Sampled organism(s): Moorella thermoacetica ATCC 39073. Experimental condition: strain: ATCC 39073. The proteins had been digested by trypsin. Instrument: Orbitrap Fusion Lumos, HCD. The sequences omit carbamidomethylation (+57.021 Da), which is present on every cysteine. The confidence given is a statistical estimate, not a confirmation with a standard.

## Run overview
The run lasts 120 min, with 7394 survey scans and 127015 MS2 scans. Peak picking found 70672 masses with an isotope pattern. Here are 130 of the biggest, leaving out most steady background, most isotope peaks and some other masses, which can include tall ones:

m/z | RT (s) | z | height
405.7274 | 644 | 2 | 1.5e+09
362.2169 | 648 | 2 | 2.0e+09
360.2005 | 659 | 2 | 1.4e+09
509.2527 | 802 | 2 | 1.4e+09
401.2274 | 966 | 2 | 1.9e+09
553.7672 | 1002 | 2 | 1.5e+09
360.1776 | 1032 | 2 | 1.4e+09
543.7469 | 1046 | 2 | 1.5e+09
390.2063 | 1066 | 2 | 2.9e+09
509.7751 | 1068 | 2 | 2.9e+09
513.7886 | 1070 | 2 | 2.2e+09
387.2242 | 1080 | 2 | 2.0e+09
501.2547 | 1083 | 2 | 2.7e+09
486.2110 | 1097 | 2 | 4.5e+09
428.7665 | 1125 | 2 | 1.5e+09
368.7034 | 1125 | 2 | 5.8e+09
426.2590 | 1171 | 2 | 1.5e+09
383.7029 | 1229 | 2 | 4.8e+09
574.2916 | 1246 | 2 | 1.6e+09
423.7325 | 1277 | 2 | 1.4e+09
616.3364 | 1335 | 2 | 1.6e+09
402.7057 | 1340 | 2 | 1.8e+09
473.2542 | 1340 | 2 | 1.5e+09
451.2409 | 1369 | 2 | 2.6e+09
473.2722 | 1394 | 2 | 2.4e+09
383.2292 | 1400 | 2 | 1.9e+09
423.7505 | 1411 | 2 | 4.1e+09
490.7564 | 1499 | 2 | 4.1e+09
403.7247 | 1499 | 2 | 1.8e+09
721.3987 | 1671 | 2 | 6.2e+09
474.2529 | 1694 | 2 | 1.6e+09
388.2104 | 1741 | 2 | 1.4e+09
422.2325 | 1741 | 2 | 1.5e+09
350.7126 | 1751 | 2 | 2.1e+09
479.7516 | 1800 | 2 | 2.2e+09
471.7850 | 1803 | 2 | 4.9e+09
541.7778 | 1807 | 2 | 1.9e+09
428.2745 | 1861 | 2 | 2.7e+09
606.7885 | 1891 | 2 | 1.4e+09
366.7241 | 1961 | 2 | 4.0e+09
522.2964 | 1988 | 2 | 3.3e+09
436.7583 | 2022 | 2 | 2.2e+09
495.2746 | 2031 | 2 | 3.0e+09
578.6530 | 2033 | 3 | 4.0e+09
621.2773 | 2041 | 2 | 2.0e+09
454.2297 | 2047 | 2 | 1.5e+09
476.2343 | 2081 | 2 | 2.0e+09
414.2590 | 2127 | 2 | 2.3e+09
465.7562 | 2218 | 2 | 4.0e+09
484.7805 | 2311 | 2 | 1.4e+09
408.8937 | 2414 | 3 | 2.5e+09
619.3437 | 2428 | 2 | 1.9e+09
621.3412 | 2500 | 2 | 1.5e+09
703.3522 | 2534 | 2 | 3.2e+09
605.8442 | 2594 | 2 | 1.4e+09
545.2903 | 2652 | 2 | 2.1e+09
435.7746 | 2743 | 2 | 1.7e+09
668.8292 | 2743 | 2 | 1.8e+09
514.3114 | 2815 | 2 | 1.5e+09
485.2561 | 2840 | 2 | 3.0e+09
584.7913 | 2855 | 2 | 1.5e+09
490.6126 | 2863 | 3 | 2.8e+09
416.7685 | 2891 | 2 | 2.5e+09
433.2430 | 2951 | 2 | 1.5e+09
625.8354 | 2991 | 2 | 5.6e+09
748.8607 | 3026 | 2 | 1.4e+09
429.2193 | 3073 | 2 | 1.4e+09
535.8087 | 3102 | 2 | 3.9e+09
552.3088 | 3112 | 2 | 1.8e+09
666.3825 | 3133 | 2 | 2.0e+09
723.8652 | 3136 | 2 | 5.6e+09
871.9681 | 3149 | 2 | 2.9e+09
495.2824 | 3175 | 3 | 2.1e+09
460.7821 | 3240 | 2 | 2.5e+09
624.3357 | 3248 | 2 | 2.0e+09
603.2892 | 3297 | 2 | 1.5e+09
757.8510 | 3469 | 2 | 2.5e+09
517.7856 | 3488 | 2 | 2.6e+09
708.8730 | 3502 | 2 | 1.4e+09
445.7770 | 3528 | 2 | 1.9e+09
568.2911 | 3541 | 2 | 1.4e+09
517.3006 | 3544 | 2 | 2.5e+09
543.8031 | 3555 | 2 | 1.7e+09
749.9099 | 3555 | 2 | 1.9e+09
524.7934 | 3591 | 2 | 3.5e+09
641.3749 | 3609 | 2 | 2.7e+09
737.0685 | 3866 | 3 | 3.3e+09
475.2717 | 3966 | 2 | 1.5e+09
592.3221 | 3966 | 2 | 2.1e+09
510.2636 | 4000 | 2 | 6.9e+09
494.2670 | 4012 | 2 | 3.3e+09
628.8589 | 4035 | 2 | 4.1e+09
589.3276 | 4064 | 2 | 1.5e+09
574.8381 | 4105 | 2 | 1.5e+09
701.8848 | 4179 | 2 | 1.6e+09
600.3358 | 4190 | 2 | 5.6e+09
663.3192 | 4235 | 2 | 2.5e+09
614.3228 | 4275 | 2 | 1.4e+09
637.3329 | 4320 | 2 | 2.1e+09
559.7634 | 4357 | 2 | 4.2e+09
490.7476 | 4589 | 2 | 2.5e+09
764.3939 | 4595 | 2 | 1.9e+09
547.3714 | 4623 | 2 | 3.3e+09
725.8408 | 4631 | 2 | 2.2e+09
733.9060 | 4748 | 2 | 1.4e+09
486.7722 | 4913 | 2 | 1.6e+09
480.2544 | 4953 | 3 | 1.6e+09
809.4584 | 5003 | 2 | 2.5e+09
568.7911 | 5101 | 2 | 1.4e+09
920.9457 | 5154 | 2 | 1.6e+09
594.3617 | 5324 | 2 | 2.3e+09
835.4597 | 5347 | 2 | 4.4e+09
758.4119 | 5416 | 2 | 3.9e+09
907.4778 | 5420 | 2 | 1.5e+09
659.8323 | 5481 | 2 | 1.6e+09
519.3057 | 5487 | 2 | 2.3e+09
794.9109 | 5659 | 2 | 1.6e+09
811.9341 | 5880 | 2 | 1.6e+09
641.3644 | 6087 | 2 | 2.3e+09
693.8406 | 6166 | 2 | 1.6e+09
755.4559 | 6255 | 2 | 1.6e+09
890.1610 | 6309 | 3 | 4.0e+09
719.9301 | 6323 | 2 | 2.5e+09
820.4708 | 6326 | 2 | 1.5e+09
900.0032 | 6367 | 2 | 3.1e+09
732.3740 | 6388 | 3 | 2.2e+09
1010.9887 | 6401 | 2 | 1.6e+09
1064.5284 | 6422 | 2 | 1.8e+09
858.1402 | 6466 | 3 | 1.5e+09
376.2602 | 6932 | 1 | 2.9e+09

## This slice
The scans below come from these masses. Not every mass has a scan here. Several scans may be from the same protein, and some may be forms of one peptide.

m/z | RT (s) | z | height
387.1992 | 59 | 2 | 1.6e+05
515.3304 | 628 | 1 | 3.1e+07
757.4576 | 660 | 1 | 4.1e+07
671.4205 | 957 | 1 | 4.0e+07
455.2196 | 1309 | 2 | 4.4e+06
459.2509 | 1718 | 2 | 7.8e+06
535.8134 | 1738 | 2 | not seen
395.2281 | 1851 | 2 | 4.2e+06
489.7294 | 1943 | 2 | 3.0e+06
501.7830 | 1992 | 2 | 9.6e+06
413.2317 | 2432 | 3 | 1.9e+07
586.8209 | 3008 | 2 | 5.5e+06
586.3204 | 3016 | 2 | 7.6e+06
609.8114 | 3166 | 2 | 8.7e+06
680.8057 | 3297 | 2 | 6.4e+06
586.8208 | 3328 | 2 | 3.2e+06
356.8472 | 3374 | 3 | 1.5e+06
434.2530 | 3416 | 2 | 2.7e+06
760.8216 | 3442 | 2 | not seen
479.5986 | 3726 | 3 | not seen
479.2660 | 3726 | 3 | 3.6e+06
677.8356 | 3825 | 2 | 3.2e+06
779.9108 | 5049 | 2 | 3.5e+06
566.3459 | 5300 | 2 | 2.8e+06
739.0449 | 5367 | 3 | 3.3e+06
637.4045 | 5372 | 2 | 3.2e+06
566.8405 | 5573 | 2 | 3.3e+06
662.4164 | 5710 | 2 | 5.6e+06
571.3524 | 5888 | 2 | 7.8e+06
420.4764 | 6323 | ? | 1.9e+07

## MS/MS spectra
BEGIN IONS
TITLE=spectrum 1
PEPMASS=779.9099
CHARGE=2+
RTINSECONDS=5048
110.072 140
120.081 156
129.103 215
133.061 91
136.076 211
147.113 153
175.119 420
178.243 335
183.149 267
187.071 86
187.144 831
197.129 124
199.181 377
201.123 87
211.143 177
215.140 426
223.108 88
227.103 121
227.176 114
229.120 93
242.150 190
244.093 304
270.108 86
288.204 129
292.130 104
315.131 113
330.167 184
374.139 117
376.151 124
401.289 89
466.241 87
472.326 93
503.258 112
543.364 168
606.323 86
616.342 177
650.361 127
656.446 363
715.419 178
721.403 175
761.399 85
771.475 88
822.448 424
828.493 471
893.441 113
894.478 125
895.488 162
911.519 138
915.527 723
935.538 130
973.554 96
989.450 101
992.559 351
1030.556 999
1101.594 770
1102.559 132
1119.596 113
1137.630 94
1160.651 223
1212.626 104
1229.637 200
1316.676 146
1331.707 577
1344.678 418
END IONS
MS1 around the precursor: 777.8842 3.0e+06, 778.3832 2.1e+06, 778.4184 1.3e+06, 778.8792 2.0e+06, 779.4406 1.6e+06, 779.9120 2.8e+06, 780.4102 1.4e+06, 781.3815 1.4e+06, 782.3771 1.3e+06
First choice: TLDQADSGDLAALIR
Assignment confidence: 0.99
Competing matches: none
Annotation:
y1	175.119
y2	288.204
y3	401.289
y4	472.326
y5	543.364
y6	656.446
y7	771.475
y8	828.493
y9	915.527
y10	1030.556
y11	1101.594
y13	1344.678
b2	215.140
b3	330.167
y12-NH3	1212.626
y12-H2O++	606.323
b2-H2O	197.129
a2	187.144
internal AD	187.071
internal LI-CO	199.181
internal LD-CO	201.123
internal LI	227.176
internal LD	229.120
internal DQ	244.093
internal DQA	315.131

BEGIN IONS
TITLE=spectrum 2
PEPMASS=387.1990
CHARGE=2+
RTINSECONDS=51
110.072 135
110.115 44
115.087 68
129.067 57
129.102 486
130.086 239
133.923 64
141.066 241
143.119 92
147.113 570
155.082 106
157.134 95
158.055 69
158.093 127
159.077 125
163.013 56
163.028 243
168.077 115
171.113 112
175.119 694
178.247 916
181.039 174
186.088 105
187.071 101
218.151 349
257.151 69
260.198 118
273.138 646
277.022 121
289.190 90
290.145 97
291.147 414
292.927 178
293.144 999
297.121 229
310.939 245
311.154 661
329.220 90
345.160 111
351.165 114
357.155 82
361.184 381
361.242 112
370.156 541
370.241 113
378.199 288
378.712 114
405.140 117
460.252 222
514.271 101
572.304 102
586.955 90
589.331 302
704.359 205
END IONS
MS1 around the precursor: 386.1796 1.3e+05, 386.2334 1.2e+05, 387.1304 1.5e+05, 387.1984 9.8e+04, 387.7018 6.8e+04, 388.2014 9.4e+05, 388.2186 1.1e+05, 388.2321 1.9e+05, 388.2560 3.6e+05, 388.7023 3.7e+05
First choice: QGQVADR
Assignment confidence: 0.80
Competing matches: anything else (confidence 0.20)
Annotation:
y1	175.119
y2	290.145
y3	361.184
y4	460.252
b2	186.088
b2-H2O	168.077
b3-NH3	297.121
a2	158.093

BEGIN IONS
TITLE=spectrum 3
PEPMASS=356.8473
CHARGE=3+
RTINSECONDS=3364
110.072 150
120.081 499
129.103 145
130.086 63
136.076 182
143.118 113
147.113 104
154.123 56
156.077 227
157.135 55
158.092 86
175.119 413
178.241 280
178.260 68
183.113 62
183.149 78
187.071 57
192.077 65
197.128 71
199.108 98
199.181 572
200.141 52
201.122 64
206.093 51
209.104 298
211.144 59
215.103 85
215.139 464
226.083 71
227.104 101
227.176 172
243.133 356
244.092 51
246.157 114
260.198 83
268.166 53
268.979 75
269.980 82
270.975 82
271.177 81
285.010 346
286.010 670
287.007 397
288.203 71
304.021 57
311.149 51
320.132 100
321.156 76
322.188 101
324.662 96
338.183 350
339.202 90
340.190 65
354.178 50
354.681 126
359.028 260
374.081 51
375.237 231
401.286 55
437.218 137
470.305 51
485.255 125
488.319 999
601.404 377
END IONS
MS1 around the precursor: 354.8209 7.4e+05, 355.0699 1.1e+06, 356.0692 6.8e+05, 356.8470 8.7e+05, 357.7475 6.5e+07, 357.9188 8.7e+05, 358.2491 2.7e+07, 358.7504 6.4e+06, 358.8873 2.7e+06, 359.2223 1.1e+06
First choice: AHLDFFYR
Assignment confidence: 0.85
Competing matches: anything else (confidence 0.15)
Annotation:
y1	175.119
y2	338.183
y3	485.255
y3++	243.133
b2	209.104
b3	322.188
b4	437.218
y1-NH3	158.092
y2-NH3	321.156
Imm-H	110.072
Imm-F	120.081
Imm-Y	136.076

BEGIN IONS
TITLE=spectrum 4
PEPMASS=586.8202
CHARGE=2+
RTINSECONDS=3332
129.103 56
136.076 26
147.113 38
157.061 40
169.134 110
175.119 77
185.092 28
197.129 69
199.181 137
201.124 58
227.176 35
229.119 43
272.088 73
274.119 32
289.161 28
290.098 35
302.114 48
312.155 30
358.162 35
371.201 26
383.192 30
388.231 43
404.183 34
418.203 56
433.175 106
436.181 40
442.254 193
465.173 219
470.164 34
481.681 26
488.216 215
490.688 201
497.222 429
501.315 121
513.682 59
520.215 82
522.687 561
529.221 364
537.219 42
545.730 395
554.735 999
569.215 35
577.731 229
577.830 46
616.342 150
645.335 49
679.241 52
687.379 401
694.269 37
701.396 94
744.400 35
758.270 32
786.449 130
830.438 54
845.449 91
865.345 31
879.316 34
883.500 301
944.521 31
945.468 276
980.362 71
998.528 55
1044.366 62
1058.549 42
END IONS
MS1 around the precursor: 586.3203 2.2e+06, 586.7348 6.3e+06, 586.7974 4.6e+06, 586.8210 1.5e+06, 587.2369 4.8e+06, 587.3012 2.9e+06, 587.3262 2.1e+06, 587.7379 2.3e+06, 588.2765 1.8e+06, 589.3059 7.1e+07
First choice: ILDEIGIGGER selected as M+1
Assignment confidence: 0.75
Competing matches: anything else (confidence 0.25)
Annotation:
y1	175.119
y4	418.203
y7	701.396
y8	830.438
y9	945.468
y10	1058.549
b2	227.176
a2	199.181

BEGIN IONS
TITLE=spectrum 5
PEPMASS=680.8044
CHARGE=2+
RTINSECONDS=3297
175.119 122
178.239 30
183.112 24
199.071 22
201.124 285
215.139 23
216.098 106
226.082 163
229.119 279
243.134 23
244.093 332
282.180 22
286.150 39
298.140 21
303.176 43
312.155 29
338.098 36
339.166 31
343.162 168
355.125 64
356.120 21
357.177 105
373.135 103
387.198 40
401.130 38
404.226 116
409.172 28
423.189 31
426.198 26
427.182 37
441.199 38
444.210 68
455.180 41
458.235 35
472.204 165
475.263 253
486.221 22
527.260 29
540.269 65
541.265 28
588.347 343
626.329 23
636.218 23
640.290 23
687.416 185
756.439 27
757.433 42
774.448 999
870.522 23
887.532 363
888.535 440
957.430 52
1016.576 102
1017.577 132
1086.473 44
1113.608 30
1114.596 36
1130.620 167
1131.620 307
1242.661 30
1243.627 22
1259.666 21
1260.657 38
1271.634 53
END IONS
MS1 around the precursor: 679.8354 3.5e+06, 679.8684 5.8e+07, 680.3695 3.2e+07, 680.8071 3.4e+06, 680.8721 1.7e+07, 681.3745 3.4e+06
First choice: LEFHVDTDEANA
Assignment confidence: 0.70
Competing matches: anything else (confidence 0.30)
Annotation:
b2	243.134
b4	527.260
b5	626.329
b8	957.430
b9	1086.473
a2	215.139

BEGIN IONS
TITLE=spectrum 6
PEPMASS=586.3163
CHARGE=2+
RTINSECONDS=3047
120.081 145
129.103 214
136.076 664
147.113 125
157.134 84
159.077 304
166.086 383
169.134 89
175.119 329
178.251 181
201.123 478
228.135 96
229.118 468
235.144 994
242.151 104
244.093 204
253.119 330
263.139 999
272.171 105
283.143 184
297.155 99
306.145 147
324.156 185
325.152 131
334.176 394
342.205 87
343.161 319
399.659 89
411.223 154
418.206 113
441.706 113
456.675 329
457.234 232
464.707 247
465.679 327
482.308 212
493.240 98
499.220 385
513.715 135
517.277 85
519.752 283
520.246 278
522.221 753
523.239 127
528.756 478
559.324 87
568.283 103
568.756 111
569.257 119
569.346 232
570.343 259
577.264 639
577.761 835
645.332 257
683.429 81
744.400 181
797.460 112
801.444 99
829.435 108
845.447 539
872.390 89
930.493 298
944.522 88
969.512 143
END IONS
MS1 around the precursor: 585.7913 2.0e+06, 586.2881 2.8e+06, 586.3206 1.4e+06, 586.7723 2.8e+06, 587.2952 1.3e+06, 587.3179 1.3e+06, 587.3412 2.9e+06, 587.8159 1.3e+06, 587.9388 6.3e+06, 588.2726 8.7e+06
First choice: IQEEIAALER
Assignment confidence: 0.85
Competing matches: anything else (confidence 0.15)
Annotation:
y1	175.119
y5	559.324
y7	801.444
y8	930.493
b2	242.151
y8-NH3++	457.234
Apparently also in the isolation window: DLVTVQVGGER (2+, m/z 586.82): b2 229.118, y4 418.206, y5 517.277, y6 645.332, y7 744.400, y8 845.447, y9 944.522

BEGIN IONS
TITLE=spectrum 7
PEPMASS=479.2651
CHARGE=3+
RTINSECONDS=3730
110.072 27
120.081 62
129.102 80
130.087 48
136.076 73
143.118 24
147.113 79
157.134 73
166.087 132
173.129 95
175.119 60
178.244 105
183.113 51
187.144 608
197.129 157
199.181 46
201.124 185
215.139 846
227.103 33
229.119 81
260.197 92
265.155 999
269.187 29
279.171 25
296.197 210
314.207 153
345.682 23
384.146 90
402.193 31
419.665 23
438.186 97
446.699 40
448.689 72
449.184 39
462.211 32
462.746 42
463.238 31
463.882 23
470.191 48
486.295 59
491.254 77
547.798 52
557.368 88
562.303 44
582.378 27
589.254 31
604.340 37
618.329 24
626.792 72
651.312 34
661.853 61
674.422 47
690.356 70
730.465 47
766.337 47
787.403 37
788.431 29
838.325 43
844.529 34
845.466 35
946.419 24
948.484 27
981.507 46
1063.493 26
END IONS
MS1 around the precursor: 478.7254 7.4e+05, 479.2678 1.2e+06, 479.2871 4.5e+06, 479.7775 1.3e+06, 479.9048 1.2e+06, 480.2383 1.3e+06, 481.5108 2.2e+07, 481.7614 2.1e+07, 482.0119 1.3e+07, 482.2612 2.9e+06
First choice: LDLLGHDDPTVIK
Assignment confidence: 0.99
Competing matches: none
Annotation:
y1	147.113
y2	260.197
y5	557.368
y8++	462.746
y9	981.507
y9++	491.254
y10++	547.798
y11++	604.340
y12++	661.853
b2	229.119
y1-H2O	129.102
y1-NH3	130.087
a2	201.124
a3	314.207
Imm-H	110.072

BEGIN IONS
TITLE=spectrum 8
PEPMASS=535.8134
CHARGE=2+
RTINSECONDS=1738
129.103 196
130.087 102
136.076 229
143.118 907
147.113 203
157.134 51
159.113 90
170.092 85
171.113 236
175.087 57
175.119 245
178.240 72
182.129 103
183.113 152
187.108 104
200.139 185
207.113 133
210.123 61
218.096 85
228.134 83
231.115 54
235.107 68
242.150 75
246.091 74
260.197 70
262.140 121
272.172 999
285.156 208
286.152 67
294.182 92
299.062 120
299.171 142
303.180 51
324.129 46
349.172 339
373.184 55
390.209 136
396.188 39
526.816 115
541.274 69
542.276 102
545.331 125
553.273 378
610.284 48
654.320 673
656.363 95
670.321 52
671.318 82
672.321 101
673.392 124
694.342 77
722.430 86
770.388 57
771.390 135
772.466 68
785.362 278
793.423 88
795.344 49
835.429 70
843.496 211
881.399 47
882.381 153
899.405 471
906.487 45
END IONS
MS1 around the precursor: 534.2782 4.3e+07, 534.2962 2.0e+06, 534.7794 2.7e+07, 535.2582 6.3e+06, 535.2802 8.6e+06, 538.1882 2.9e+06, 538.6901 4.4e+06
First choice: QVAVQGEVLK
Assignment confidence: 0.99
Competing matches: none
Annotation:
y1	147.113
y2	260.197
y5	545.331
y6	673.392
y7	772.466
y8	843.496
b2	228.134
b3	299.171
y1-H2O	129.103
y1-NH3	130.087
y6-NH3	656.363
b2-H2O	210.123
b8-H2O	793.423
a2	200.139
prec-H2O++	526.816

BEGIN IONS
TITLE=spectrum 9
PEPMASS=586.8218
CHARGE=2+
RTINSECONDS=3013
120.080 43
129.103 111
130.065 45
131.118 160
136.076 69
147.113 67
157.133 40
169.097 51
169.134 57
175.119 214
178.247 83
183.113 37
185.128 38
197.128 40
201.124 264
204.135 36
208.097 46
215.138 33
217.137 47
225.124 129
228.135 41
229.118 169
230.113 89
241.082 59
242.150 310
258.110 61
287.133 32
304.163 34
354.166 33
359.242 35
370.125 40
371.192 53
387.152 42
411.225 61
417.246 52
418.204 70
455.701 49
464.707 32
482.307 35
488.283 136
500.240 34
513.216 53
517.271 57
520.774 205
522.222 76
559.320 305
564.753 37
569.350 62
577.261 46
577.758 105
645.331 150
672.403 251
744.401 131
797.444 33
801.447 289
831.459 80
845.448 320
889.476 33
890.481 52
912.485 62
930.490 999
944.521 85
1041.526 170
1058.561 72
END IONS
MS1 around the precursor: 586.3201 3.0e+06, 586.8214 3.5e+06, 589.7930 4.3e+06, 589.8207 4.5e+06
First choice: DLVTVQVGGER
Assignment confidence: 0.90
Competing matches: none
Annotation:
y1	175.119
y2	304.163
y4	418.204
y5	517.271
y6	645.331
y7	744.401
y8	845.448
y9	944.521
b2	229.118
y2-NH3	287.133
b4-H2O	411.225
a2	201.124
Apparently also in the isolation window: IQEEIAALER (2+, m/z 586.32): b2 242.150, b3 371.192, y3 417.246, y4 488.283, y5 559.320, y6 672.403, y7 801.447, y8 930.490

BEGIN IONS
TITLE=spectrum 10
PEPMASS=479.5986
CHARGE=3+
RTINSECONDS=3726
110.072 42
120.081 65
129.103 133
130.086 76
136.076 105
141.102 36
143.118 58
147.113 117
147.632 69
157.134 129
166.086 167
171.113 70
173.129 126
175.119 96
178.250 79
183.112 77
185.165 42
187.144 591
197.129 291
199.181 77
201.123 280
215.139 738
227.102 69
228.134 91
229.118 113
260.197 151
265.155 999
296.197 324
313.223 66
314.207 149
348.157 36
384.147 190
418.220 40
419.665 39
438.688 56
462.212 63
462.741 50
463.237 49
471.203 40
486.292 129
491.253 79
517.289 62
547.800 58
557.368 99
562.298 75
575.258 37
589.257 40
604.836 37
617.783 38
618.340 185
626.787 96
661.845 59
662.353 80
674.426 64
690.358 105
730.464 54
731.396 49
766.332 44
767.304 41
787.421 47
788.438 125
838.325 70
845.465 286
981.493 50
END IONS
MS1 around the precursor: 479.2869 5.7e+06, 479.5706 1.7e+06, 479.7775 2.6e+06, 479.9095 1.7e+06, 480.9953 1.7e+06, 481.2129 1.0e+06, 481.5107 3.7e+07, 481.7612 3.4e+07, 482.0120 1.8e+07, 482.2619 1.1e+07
First choice: LDLLGHDDPTVIK selected as M+1
Assignment confidence: 0.99
Competing matches: none
Annotation:
y1	147.113
y2	260.197
y5	557.368
y7	787.421
y8++	462.741
y9	981.493
y9++	491.253
y10++	547.800
y12++	661.845
b2	229.118
y1-H2O	129.103
y1-NH3	130.086
a2	201.123
a3	314.207
Imm-H	110.072

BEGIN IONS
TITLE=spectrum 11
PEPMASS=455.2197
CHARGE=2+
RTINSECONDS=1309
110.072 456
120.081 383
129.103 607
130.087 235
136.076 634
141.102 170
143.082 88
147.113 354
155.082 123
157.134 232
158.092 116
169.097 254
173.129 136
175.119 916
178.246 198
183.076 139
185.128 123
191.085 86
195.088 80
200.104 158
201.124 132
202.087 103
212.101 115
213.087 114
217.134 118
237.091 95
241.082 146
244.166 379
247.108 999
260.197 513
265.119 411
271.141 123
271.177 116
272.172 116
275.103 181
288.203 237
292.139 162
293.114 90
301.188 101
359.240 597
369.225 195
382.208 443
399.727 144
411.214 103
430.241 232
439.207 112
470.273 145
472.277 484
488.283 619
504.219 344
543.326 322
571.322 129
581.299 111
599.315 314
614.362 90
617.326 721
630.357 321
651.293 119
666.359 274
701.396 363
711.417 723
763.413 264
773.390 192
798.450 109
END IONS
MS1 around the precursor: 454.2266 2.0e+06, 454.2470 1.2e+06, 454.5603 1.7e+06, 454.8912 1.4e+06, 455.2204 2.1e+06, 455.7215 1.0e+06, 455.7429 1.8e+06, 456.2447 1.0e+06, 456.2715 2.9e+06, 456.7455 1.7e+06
First choice: EYEEAIR
Assignment confidence: 0.99
Competing matches: none
Annotation:
y1	175.119
y2	288.203
y3	359.240
y4	488.283
y5	617.326
b2	293.114
y1-NH3	158.092
y2-NH3	271.177
y4-H2O	470.273
y5-H2O	599.315
b2-H2O	275.103
a2	265.119
Imm-Y	136.076
Apparently also in the isolation window: FPGHPDLK (2+, m/z 455.74): y1 147.113, y2 260.197, b4 439.207, y4 472.277, b6 651.293, y6 666.359, y7 763.413

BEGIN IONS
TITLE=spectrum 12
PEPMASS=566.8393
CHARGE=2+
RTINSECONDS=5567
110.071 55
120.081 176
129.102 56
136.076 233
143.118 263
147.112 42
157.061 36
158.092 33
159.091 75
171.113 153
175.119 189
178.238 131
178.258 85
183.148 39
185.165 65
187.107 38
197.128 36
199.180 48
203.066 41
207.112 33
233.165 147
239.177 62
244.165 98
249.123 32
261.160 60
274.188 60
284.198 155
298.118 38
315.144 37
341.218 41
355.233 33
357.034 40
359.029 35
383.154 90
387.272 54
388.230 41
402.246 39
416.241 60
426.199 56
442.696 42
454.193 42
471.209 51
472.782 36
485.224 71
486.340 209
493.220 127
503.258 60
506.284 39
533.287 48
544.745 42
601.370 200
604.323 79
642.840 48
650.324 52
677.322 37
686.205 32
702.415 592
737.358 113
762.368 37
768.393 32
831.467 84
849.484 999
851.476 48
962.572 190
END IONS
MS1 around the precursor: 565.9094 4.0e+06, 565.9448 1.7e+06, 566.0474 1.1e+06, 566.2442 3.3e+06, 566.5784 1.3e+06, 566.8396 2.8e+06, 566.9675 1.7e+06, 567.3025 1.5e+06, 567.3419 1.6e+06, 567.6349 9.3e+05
First choice: GLIFTN[Deamidated]VLVR
Assignment confidence: 0.99
Competing matches: none
Annotation:
y1	175.119
y2	274.188
y3	387.272
y4	486.340
y5	601.370
y6	702.415
y7	849.484
y8	962.572
b2	171.113
b3	284.198
y1-NH3	158.092
y7-H2O	831.467
y7-H2O++	416.241
y8-H2O++	472.782
a2	143.118
internal IF-CO	233.165
internal FT	249.123
internal IF	261.160
Imm-F	120.081

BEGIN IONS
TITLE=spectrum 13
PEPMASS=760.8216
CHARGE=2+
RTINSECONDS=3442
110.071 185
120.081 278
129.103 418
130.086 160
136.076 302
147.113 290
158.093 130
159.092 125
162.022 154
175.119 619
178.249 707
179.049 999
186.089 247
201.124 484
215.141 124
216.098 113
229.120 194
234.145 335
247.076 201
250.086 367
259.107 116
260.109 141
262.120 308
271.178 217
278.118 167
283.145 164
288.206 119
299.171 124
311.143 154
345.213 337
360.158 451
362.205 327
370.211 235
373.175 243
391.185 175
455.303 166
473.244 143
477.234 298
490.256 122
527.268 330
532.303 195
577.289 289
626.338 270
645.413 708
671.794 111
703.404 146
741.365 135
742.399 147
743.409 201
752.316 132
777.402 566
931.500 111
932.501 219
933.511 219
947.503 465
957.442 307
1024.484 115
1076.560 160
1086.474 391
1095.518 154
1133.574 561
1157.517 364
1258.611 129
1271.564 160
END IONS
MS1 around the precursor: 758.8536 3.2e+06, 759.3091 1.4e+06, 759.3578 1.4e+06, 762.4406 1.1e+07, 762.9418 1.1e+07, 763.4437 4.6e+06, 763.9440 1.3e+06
First choice: LEFHVDTDEANAC
Assignment confidence: 0.99
Competing matches: none
Annotation:
y1	179.049
y2	250.086
b4	527.268
b5	626.338
b6	741.365
b8	957.442
b9	1086.474
b10	1157.517
b11	1271.564
b12++	671.794
a2	215.141
a3	362.205
prec-NH3++	752.316
Imm-H	110.071
Imm-F	120.081

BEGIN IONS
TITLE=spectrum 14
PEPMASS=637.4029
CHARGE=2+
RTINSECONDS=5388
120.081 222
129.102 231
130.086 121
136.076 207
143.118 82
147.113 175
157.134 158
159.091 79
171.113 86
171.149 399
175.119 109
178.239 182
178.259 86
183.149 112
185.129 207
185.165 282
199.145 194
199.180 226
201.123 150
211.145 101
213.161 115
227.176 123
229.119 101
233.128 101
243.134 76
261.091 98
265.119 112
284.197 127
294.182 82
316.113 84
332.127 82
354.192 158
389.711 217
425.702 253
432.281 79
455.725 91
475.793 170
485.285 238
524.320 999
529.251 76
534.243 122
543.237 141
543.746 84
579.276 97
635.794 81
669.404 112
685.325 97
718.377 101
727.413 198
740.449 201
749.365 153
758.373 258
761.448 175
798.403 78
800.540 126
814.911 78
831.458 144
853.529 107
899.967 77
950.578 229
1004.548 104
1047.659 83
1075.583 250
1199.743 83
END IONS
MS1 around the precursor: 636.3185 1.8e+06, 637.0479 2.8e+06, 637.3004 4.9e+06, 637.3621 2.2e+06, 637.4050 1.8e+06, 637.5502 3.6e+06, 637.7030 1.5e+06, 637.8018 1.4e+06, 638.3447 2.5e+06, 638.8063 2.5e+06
First choice: LLPPLAALPGVGR
Assignment confidence: 0.98
Competing matches: none
Annotation:
y1	175.119
y5	485.285
y7	669.404
y8	740.449
y9	853.529
y10	950.578
y10++	475.793
y11++	524.320
b2	227.176
a2	199.180

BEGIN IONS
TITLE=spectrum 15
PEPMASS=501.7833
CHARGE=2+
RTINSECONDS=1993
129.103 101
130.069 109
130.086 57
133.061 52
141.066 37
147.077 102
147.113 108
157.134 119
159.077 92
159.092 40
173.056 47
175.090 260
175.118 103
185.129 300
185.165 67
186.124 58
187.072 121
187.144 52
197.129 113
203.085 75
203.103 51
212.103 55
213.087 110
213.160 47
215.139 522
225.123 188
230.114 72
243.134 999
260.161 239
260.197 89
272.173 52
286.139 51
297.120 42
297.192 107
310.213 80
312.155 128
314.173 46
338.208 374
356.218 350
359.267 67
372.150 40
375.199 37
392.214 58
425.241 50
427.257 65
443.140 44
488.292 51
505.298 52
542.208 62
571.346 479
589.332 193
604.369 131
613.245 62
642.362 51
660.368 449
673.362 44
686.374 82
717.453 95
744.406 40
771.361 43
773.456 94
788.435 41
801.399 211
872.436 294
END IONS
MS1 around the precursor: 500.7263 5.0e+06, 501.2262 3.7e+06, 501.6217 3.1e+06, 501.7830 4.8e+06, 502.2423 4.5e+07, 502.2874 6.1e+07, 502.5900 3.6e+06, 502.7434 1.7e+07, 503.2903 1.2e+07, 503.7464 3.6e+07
First choice: AGTIATLAER
Assignment confidence: 0.90
Competing matches: none
Annotation:
y1	175.118
y3	375.199
y5	589.332
y6	660.368
y7	773.456
b3	230.114
y6-H2O	642.362
b3-H2O	212.103
Apparently also in the isolation window: GEVIVITSGK (2+, m/z 501.80): y1 147.113, b2 187.072, b3 286.139, y4 392.214, y5 505.298, y6 604.369, y7 717.453

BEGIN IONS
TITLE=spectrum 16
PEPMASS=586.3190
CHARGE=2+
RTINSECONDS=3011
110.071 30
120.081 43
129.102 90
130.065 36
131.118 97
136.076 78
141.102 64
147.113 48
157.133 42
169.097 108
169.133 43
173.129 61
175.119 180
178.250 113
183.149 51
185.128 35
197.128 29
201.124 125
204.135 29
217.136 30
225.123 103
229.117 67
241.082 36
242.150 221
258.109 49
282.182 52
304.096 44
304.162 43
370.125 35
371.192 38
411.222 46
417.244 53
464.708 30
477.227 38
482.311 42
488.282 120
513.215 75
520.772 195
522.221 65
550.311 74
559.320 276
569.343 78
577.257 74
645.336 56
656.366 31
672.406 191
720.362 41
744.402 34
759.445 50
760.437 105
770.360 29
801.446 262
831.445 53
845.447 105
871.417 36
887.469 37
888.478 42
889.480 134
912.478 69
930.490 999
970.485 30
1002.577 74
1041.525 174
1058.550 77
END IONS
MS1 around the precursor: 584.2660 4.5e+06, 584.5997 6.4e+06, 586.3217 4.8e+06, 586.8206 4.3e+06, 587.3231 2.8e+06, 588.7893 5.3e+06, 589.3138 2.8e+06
The same precursor as scan 6. Shared peaks include scan 6's b2, y1, y5, y7 and y8.
First choice: IQEEIAALER
Assignment confidence: 0.99
Competing matches: none
Annotation:
y1	175.119
y2	304.162
y3	417.244
y4	488.282
y5	559.320
y6	672.406
y7	801.446
y8	930.490
y9	1058.550
b2	242.150
b3	371.192
y8-H2O	912.478
y9-NH3	1041.525
y9-H2O++	520.772
b2-NH3	225.123
internal IA-CO	157.133
internal IA	185.128
internal QE	258.109
Apparently also in the isolation window: DLVTVQVGGER (2+, m/z 586.82): b2 229.117, y6 645.336, b6 656.366, y7 744.402, y8 845.447

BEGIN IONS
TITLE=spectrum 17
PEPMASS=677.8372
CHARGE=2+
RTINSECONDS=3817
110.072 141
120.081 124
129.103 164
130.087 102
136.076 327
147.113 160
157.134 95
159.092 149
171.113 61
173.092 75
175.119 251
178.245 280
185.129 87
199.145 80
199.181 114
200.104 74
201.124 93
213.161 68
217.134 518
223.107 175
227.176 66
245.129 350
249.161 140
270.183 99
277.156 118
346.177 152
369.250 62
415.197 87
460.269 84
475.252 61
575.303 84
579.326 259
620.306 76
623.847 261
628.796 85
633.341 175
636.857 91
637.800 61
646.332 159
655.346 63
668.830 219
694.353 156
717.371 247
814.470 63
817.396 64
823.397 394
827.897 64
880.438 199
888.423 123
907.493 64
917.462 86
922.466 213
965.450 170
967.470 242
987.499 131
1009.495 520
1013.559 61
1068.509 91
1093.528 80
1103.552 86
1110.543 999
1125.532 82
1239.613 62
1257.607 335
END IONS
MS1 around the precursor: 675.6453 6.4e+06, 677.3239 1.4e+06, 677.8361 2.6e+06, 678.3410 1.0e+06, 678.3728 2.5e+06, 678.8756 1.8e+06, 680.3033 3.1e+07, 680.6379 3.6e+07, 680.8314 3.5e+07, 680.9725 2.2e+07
First choice: PFTSVEDLQYR
Assignment confidence: 0.99
Competing matches: none
Annotation:
y1	175.119
y4	579.326
y5	694.353
y6	823.397
y7	922.466
y8	1009.495
y9	1110.543
y10	1257.607
b2	245.129
b3	346.177
y9-NH3	1093.528
y10-H2O	1239.613
y10-H2O++	620.306
b4-H2O	415.197
a2	217.134
prec-H2O++	668.830
Imm-F	120.081
Imm-Y	136.076

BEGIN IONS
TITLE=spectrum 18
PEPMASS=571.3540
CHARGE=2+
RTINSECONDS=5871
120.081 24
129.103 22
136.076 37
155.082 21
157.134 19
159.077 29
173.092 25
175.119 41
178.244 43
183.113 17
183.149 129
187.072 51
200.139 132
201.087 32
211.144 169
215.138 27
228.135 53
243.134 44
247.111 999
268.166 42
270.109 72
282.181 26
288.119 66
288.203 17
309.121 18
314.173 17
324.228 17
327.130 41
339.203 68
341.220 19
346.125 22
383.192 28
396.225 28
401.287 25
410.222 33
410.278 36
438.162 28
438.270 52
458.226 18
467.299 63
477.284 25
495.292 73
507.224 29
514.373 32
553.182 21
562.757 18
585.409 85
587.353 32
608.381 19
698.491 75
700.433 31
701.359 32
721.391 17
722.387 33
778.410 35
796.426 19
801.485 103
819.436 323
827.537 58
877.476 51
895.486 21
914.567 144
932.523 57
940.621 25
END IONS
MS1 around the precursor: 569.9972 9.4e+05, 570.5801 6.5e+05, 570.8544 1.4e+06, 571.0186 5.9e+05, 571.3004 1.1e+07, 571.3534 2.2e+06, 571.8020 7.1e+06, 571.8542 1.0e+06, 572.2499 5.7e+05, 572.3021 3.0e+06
First choice: EALELAIILR selected as M+1
Assignment confidence: 0.90
Competing matches: none
Annotation:
y1	175.119
y2	288.203
y3	401.287
y4	514.373
y5	585.409
y6	698.491
y7	827.537
y8	940.621
b2	201.087
b3	314.173
a2	173.092

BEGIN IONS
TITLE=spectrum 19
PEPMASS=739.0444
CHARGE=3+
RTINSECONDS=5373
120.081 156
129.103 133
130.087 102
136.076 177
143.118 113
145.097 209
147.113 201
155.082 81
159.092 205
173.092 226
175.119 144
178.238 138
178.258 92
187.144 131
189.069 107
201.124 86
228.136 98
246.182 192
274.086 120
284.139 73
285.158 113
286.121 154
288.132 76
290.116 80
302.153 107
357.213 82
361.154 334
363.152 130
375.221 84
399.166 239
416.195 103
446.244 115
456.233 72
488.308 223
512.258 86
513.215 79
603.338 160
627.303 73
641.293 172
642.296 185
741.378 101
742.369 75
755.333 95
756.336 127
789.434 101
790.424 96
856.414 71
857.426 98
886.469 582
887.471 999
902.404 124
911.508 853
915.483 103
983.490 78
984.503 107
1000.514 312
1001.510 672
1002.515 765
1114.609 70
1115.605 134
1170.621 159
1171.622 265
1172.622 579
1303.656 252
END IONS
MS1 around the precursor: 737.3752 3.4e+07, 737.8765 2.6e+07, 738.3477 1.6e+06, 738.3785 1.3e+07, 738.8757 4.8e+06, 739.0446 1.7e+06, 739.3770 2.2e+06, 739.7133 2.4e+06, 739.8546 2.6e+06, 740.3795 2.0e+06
First choice: ISGFSHGTDVWLNNAQDLIK
Assignment confidence: 0.75
Competing matches: anything else (confidence 0.25)
Annotation:
y1	147.113
y3++	187.144
y4	488.308
y8	915.483
b2	201.124
b9	902.404
y1-H2O	129.103
y1-NH3	130.087
Imm-F	120.081
Imm-W	159.092

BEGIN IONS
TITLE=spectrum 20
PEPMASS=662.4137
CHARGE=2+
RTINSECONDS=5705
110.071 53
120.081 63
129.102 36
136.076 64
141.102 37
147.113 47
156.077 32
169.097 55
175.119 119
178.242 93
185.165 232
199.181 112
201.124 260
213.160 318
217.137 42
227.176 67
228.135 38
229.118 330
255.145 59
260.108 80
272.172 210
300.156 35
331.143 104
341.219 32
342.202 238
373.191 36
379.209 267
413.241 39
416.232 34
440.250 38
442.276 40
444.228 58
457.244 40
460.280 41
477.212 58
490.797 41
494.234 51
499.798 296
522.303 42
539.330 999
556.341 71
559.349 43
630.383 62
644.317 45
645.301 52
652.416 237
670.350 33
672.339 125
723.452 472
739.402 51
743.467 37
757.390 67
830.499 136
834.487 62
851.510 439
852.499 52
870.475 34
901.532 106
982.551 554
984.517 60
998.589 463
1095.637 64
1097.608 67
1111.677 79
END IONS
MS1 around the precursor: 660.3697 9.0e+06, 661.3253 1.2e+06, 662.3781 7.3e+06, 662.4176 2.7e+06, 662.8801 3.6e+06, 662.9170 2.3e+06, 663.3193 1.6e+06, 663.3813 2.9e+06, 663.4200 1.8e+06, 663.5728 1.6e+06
First choice: LVLPASLAVEALK
Assignment confidence: 0.99
Competing matches: none
Annotation:
y1	147.113
y4	460.280
y5	559.349
y6	630.383
y7	743.467
y8	830.499
y9	901.532
y10	998.589
y10++	499.798
y11	1111.677
y11++	556.341
b2	213.160
y1-H2O	129.102
y10-H2O++	490.797
a2	185.165
internal AVE	300.156
internal LAVE	413.241
internal PASLA	440.250
Apparently also in the isolation window: DLIMQAIPGIPR (2+, m/z 662.38): y1 175.119, b2 229.118, y2 272.172, b3 342.202, y4 442.276, y5 539.330, y6 652.416, b6 672.339, y7 723.452, y8 851.510, y9 982.551, y10 1095.637

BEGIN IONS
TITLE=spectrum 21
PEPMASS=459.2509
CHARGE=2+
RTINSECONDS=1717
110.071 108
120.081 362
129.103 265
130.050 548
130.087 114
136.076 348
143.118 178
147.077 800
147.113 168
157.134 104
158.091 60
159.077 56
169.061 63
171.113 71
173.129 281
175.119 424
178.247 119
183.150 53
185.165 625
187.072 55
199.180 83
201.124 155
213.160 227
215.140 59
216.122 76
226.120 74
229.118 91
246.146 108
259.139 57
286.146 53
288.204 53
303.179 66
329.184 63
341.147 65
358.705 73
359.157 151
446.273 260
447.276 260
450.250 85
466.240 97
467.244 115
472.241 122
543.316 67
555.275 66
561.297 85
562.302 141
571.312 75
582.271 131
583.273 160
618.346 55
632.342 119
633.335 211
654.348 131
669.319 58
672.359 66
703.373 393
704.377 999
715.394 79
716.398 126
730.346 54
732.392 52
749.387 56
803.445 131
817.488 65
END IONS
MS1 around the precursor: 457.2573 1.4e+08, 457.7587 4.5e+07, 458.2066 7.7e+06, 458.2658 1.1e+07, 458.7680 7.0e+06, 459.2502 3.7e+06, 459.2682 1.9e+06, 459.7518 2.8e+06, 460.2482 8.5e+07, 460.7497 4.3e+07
First choice: DKDLVTVQ
Assignment confidence: 0.98
Competing matches: none
Annotation:
y1	147.077
y2	246.146
b3	359.157
b4	472.241
b5	571.312
b6	672.359
y1-NH3	130.050
y2-NH3	229.118
y3-H2O	329.184
b2-H2O	226.120
b3-H2O	341.147
b6-H2O	654.348
a5	543.316
prec-H2O++	450.250

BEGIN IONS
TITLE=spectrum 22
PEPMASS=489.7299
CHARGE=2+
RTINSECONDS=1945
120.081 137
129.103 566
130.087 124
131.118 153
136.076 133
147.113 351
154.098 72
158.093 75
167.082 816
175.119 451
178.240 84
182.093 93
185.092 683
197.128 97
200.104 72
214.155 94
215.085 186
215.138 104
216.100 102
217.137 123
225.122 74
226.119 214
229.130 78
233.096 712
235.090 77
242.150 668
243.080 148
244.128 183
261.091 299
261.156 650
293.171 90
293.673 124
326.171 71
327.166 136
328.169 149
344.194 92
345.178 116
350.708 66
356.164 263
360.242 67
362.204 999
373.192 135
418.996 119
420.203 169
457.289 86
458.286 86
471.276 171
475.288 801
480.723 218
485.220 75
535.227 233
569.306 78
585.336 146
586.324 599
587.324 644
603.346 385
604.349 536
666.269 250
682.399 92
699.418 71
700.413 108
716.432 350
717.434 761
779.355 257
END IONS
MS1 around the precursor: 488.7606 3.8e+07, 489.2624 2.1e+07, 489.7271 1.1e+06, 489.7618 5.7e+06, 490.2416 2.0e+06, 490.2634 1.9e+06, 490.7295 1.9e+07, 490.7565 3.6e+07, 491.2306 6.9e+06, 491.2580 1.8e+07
First choice: QALMDMNR
Assignment confidence: 0.90
Competing matches: none
Annotation:
y1	175.119
y3	420.203
y4	535.227
y5	666.269
y6	779.355
b2	200.104
y1-NH3	158.093
b2-H2O	182.093
prec-H2O++	480.723
Apparently also in the isolation window: EMLQITNK (2+, m/z 488.76): y1 147.113, b2 261.091, y2 261.156, y3 362.204, y4 475.288, y5 603.346, y6 716.432

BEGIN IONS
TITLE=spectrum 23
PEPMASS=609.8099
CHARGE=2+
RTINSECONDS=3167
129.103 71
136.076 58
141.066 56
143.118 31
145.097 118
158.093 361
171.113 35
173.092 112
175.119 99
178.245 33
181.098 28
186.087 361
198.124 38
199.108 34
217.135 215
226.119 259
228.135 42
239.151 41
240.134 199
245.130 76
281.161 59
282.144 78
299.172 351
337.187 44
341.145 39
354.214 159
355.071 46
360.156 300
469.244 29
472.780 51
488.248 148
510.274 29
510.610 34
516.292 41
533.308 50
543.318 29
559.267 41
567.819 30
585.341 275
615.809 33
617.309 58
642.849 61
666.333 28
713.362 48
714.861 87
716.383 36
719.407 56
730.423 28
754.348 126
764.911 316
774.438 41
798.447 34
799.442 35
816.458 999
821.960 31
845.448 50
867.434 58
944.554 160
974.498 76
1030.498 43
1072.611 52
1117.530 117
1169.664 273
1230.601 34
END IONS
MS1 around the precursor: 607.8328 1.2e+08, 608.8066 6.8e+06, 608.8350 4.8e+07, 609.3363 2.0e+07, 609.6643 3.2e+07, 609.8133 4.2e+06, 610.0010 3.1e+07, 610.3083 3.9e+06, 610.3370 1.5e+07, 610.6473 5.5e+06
First choice: MLEDLTGVNAR
Assignment confidence: 0.65
Competing matches: anything else (confidence 0.35)
Annotation:
y1	175.119
y5	516.292
y7	730.423
y8	845.448
y9	974.498
b2	245.130
y1-NH3	158.093
a2	217.135
Apparently also in the isolation window: TALNPTISYLHEPSER (3+, m/z 609.98): b2 173.092, y4 488.248, y6 754.348, y7 867.434, y8 1030.498, y9 1117.530

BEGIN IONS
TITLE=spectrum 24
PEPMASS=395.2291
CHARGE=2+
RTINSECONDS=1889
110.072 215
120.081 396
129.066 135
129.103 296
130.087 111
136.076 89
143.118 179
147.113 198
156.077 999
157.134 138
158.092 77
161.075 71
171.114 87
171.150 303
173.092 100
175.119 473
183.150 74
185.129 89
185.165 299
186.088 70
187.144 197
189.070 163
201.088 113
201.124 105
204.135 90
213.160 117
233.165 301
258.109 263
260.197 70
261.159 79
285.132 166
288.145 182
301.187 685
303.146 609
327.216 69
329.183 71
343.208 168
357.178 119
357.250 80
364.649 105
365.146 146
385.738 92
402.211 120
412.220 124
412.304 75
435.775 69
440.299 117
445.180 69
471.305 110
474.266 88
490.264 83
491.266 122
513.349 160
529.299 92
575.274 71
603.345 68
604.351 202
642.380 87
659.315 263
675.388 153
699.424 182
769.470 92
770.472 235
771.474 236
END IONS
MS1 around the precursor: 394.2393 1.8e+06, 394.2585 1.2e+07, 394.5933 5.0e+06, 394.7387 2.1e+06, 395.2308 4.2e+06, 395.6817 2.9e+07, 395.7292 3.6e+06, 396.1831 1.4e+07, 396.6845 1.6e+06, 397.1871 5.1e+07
First choice: FLVEPGK
Assignment confidence: 0.99
Competing matches: none
Annotation:
y1	147.113
y2	204.135
y3	301.187
y5	529.299
y6	642.380
b2	261.159
y1-H2O	129.103
y1-NH3	130.087
y4-H2O	412.220
a2	233.165
Imm-F	120.081

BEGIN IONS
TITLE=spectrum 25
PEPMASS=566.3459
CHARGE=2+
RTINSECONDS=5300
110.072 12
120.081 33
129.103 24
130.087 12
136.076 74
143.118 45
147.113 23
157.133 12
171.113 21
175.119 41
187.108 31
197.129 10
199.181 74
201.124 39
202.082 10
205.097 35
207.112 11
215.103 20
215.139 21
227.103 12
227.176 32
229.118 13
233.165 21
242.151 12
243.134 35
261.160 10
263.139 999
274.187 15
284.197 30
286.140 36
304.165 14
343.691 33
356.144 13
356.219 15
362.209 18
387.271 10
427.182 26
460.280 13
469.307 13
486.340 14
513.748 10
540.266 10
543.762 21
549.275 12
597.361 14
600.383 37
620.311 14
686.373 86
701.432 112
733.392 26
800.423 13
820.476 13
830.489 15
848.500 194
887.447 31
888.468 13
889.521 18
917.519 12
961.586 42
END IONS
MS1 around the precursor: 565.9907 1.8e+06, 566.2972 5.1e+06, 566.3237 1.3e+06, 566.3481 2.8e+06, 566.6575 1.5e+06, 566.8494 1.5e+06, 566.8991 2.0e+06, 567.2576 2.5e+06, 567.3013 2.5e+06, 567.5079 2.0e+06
Relative to scan 12, this peptide measures about 0.99 Da lighter. The peaks in common include scan 12's b2, b3, y1, y2, y3 and y4. Moved by the same mass: that scan's y5 to 600.383, y6 to 701.432, y7 to 848.500, y8 to 961.586.
First choice: GLIFTNVLVR
Assignment confidence: 0.99
Competing matches: none
Annotation:
y1	175.119
y2	274.187
y3	387.271
y4	486.340
y5	600.383
y6	701.432
y7	848.500
y8	961.586
b2	171.113
b3	284.197
y7-H2O	830.489
a2	143.118
internal IFT	362.209
Imm-F	120.081

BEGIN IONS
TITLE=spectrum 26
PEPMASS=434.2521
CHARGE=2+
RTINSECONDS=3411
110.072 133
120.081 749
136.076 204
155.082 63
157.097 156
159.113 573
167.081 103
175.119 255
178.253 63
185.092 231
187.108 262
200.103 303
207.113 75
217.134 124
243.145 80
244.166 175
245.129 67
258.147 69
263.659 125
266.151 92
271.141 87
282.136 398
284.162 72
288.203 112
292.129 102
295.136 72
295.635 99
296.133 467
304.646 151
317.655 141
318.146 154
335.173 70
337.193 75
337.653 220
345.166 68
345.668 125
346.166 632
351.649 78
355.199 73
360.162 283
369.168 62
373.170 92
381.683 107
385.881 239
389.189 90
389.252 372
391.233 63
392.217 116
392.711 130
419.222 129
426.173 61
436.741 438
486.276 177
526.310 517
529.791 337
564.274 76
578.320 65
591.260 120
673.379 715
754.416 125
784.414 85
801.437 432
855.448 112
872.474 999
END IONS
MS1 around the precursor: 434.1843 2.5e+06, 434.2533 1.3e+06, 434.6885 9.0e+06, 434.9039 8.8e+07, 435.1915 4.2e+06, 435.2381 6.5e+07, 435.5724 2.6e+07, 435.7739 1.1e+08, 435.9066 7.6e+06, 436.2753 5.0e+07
First choice: ISYLFPK
Assignment confidence: 0.60
Competing matches: GVSPHTIR selected as M+1 (confidence 0.10); anything else (confidence 0.30)
More than one sequence is compatible with the scan.
Annotation under the best match:
y2	244.166
y3	391.233
y6	754.416
Imm-F	120.081
Imm-Y	136.076

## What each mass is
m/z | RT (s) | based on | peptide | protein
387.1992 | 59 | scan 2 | QGQVADR (uncertain) | polC, if the peptide is right
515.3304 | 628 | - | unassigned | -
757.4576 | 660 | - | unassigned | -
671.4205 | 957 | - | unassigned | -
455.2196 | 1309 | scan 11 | EYEEAIR | polC
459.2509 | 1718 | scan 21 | DKDLVTVQ | Phosphate propanoyltransferase (Q2RJ94)
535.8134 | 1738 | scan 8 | QVAVQGEVLK | polC
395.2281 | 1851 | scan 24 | FLVEPGK | polC
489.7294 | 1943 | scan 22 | QALMDMNR | polC
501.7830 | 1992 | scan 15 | AGTIATLAER | polC
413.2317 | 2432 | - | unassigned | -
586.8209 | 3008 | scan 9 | DLVTVQVGGER | Phosphate propanoyltransferase (Q2RJ94)
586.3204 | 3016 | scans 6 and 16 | IQEEIAALER | polC
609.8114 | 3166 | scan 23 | MLEDLTGVNAR (uncertain) | polC, if the peptide is right
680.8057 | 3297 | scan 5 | LEFHVDTDEANA (uncertain) | Phosphate propanoyltransferase (Q2RJ94), if the peptide is right
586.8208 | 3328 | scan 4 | ILDEIGIGGER selected as M+1 (uncertain) | F420-non-reducing hydrogenase subunit D (Q2RJ82), if the peptide is right
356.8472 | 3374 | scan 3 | AHLDFFYR | polC
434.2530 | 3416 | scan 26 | ISYLFPK (uncertain) | polC, if the peptide is right
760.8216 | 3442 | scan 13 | LEFHVDTDEANAC | Phosphate propanoyltransferase (Q2RJ94)
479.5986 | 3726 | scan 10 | LDLLGHDDPTVIK selected as M+1 | polC
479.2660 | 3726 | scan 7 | LDLLGHDDPTVIK | polC
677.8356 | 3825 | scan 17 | PFTSVEDLQYR | polC
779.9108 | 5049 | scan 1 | TLDQADSGDLAALIR | polC
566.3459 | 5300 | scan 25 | GLIFTNVLVR | Phosphate propanoyltransferase (Q2RJ94)
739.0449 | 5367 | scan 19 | ISGFSHGTDVWLNNAQDLIK (uncertain) | polC, if the peptide is right
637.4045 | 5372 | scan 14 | LLPPLAALPGVGR | polC
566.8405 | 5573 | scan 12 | GLIFTN[Deamidated]VLVR | Phosphate propanoyltransferase (Q2RJ94)
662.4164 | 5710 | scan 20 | LVLPASLAVEALK | polC
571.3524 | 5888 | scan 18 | EALELAIILR selected as M+1 | Uncharacterized protein (Q2RLI9)
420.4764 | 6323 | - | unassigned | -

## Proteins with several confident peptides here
- Scans 1, 3, 6, 7, 8, 10, 11, 14, 15, 16, 17, 20, 22 and 24: 12 peptides of DNA polymerase III PolC-type (polC, Q2RJN0). These scans cover residues 64-78, 114-126, 218-227, 413-420, 491-498, 771-780, 866-878, 1015-1021, 1090-1099, 1141-1160 and 1174-1184 of its 1214 residues. Scans 2, 19, 23 and 26 may belong here too.
- Scans 9, 12, 13, 21 and 25: 4 peptides of Phosphate propanoyltransferase (Moth_1181, Q2RJ94). These scans cover residues 140-162 and 169-181 of its 204 residues. Scan 5 may belong here too.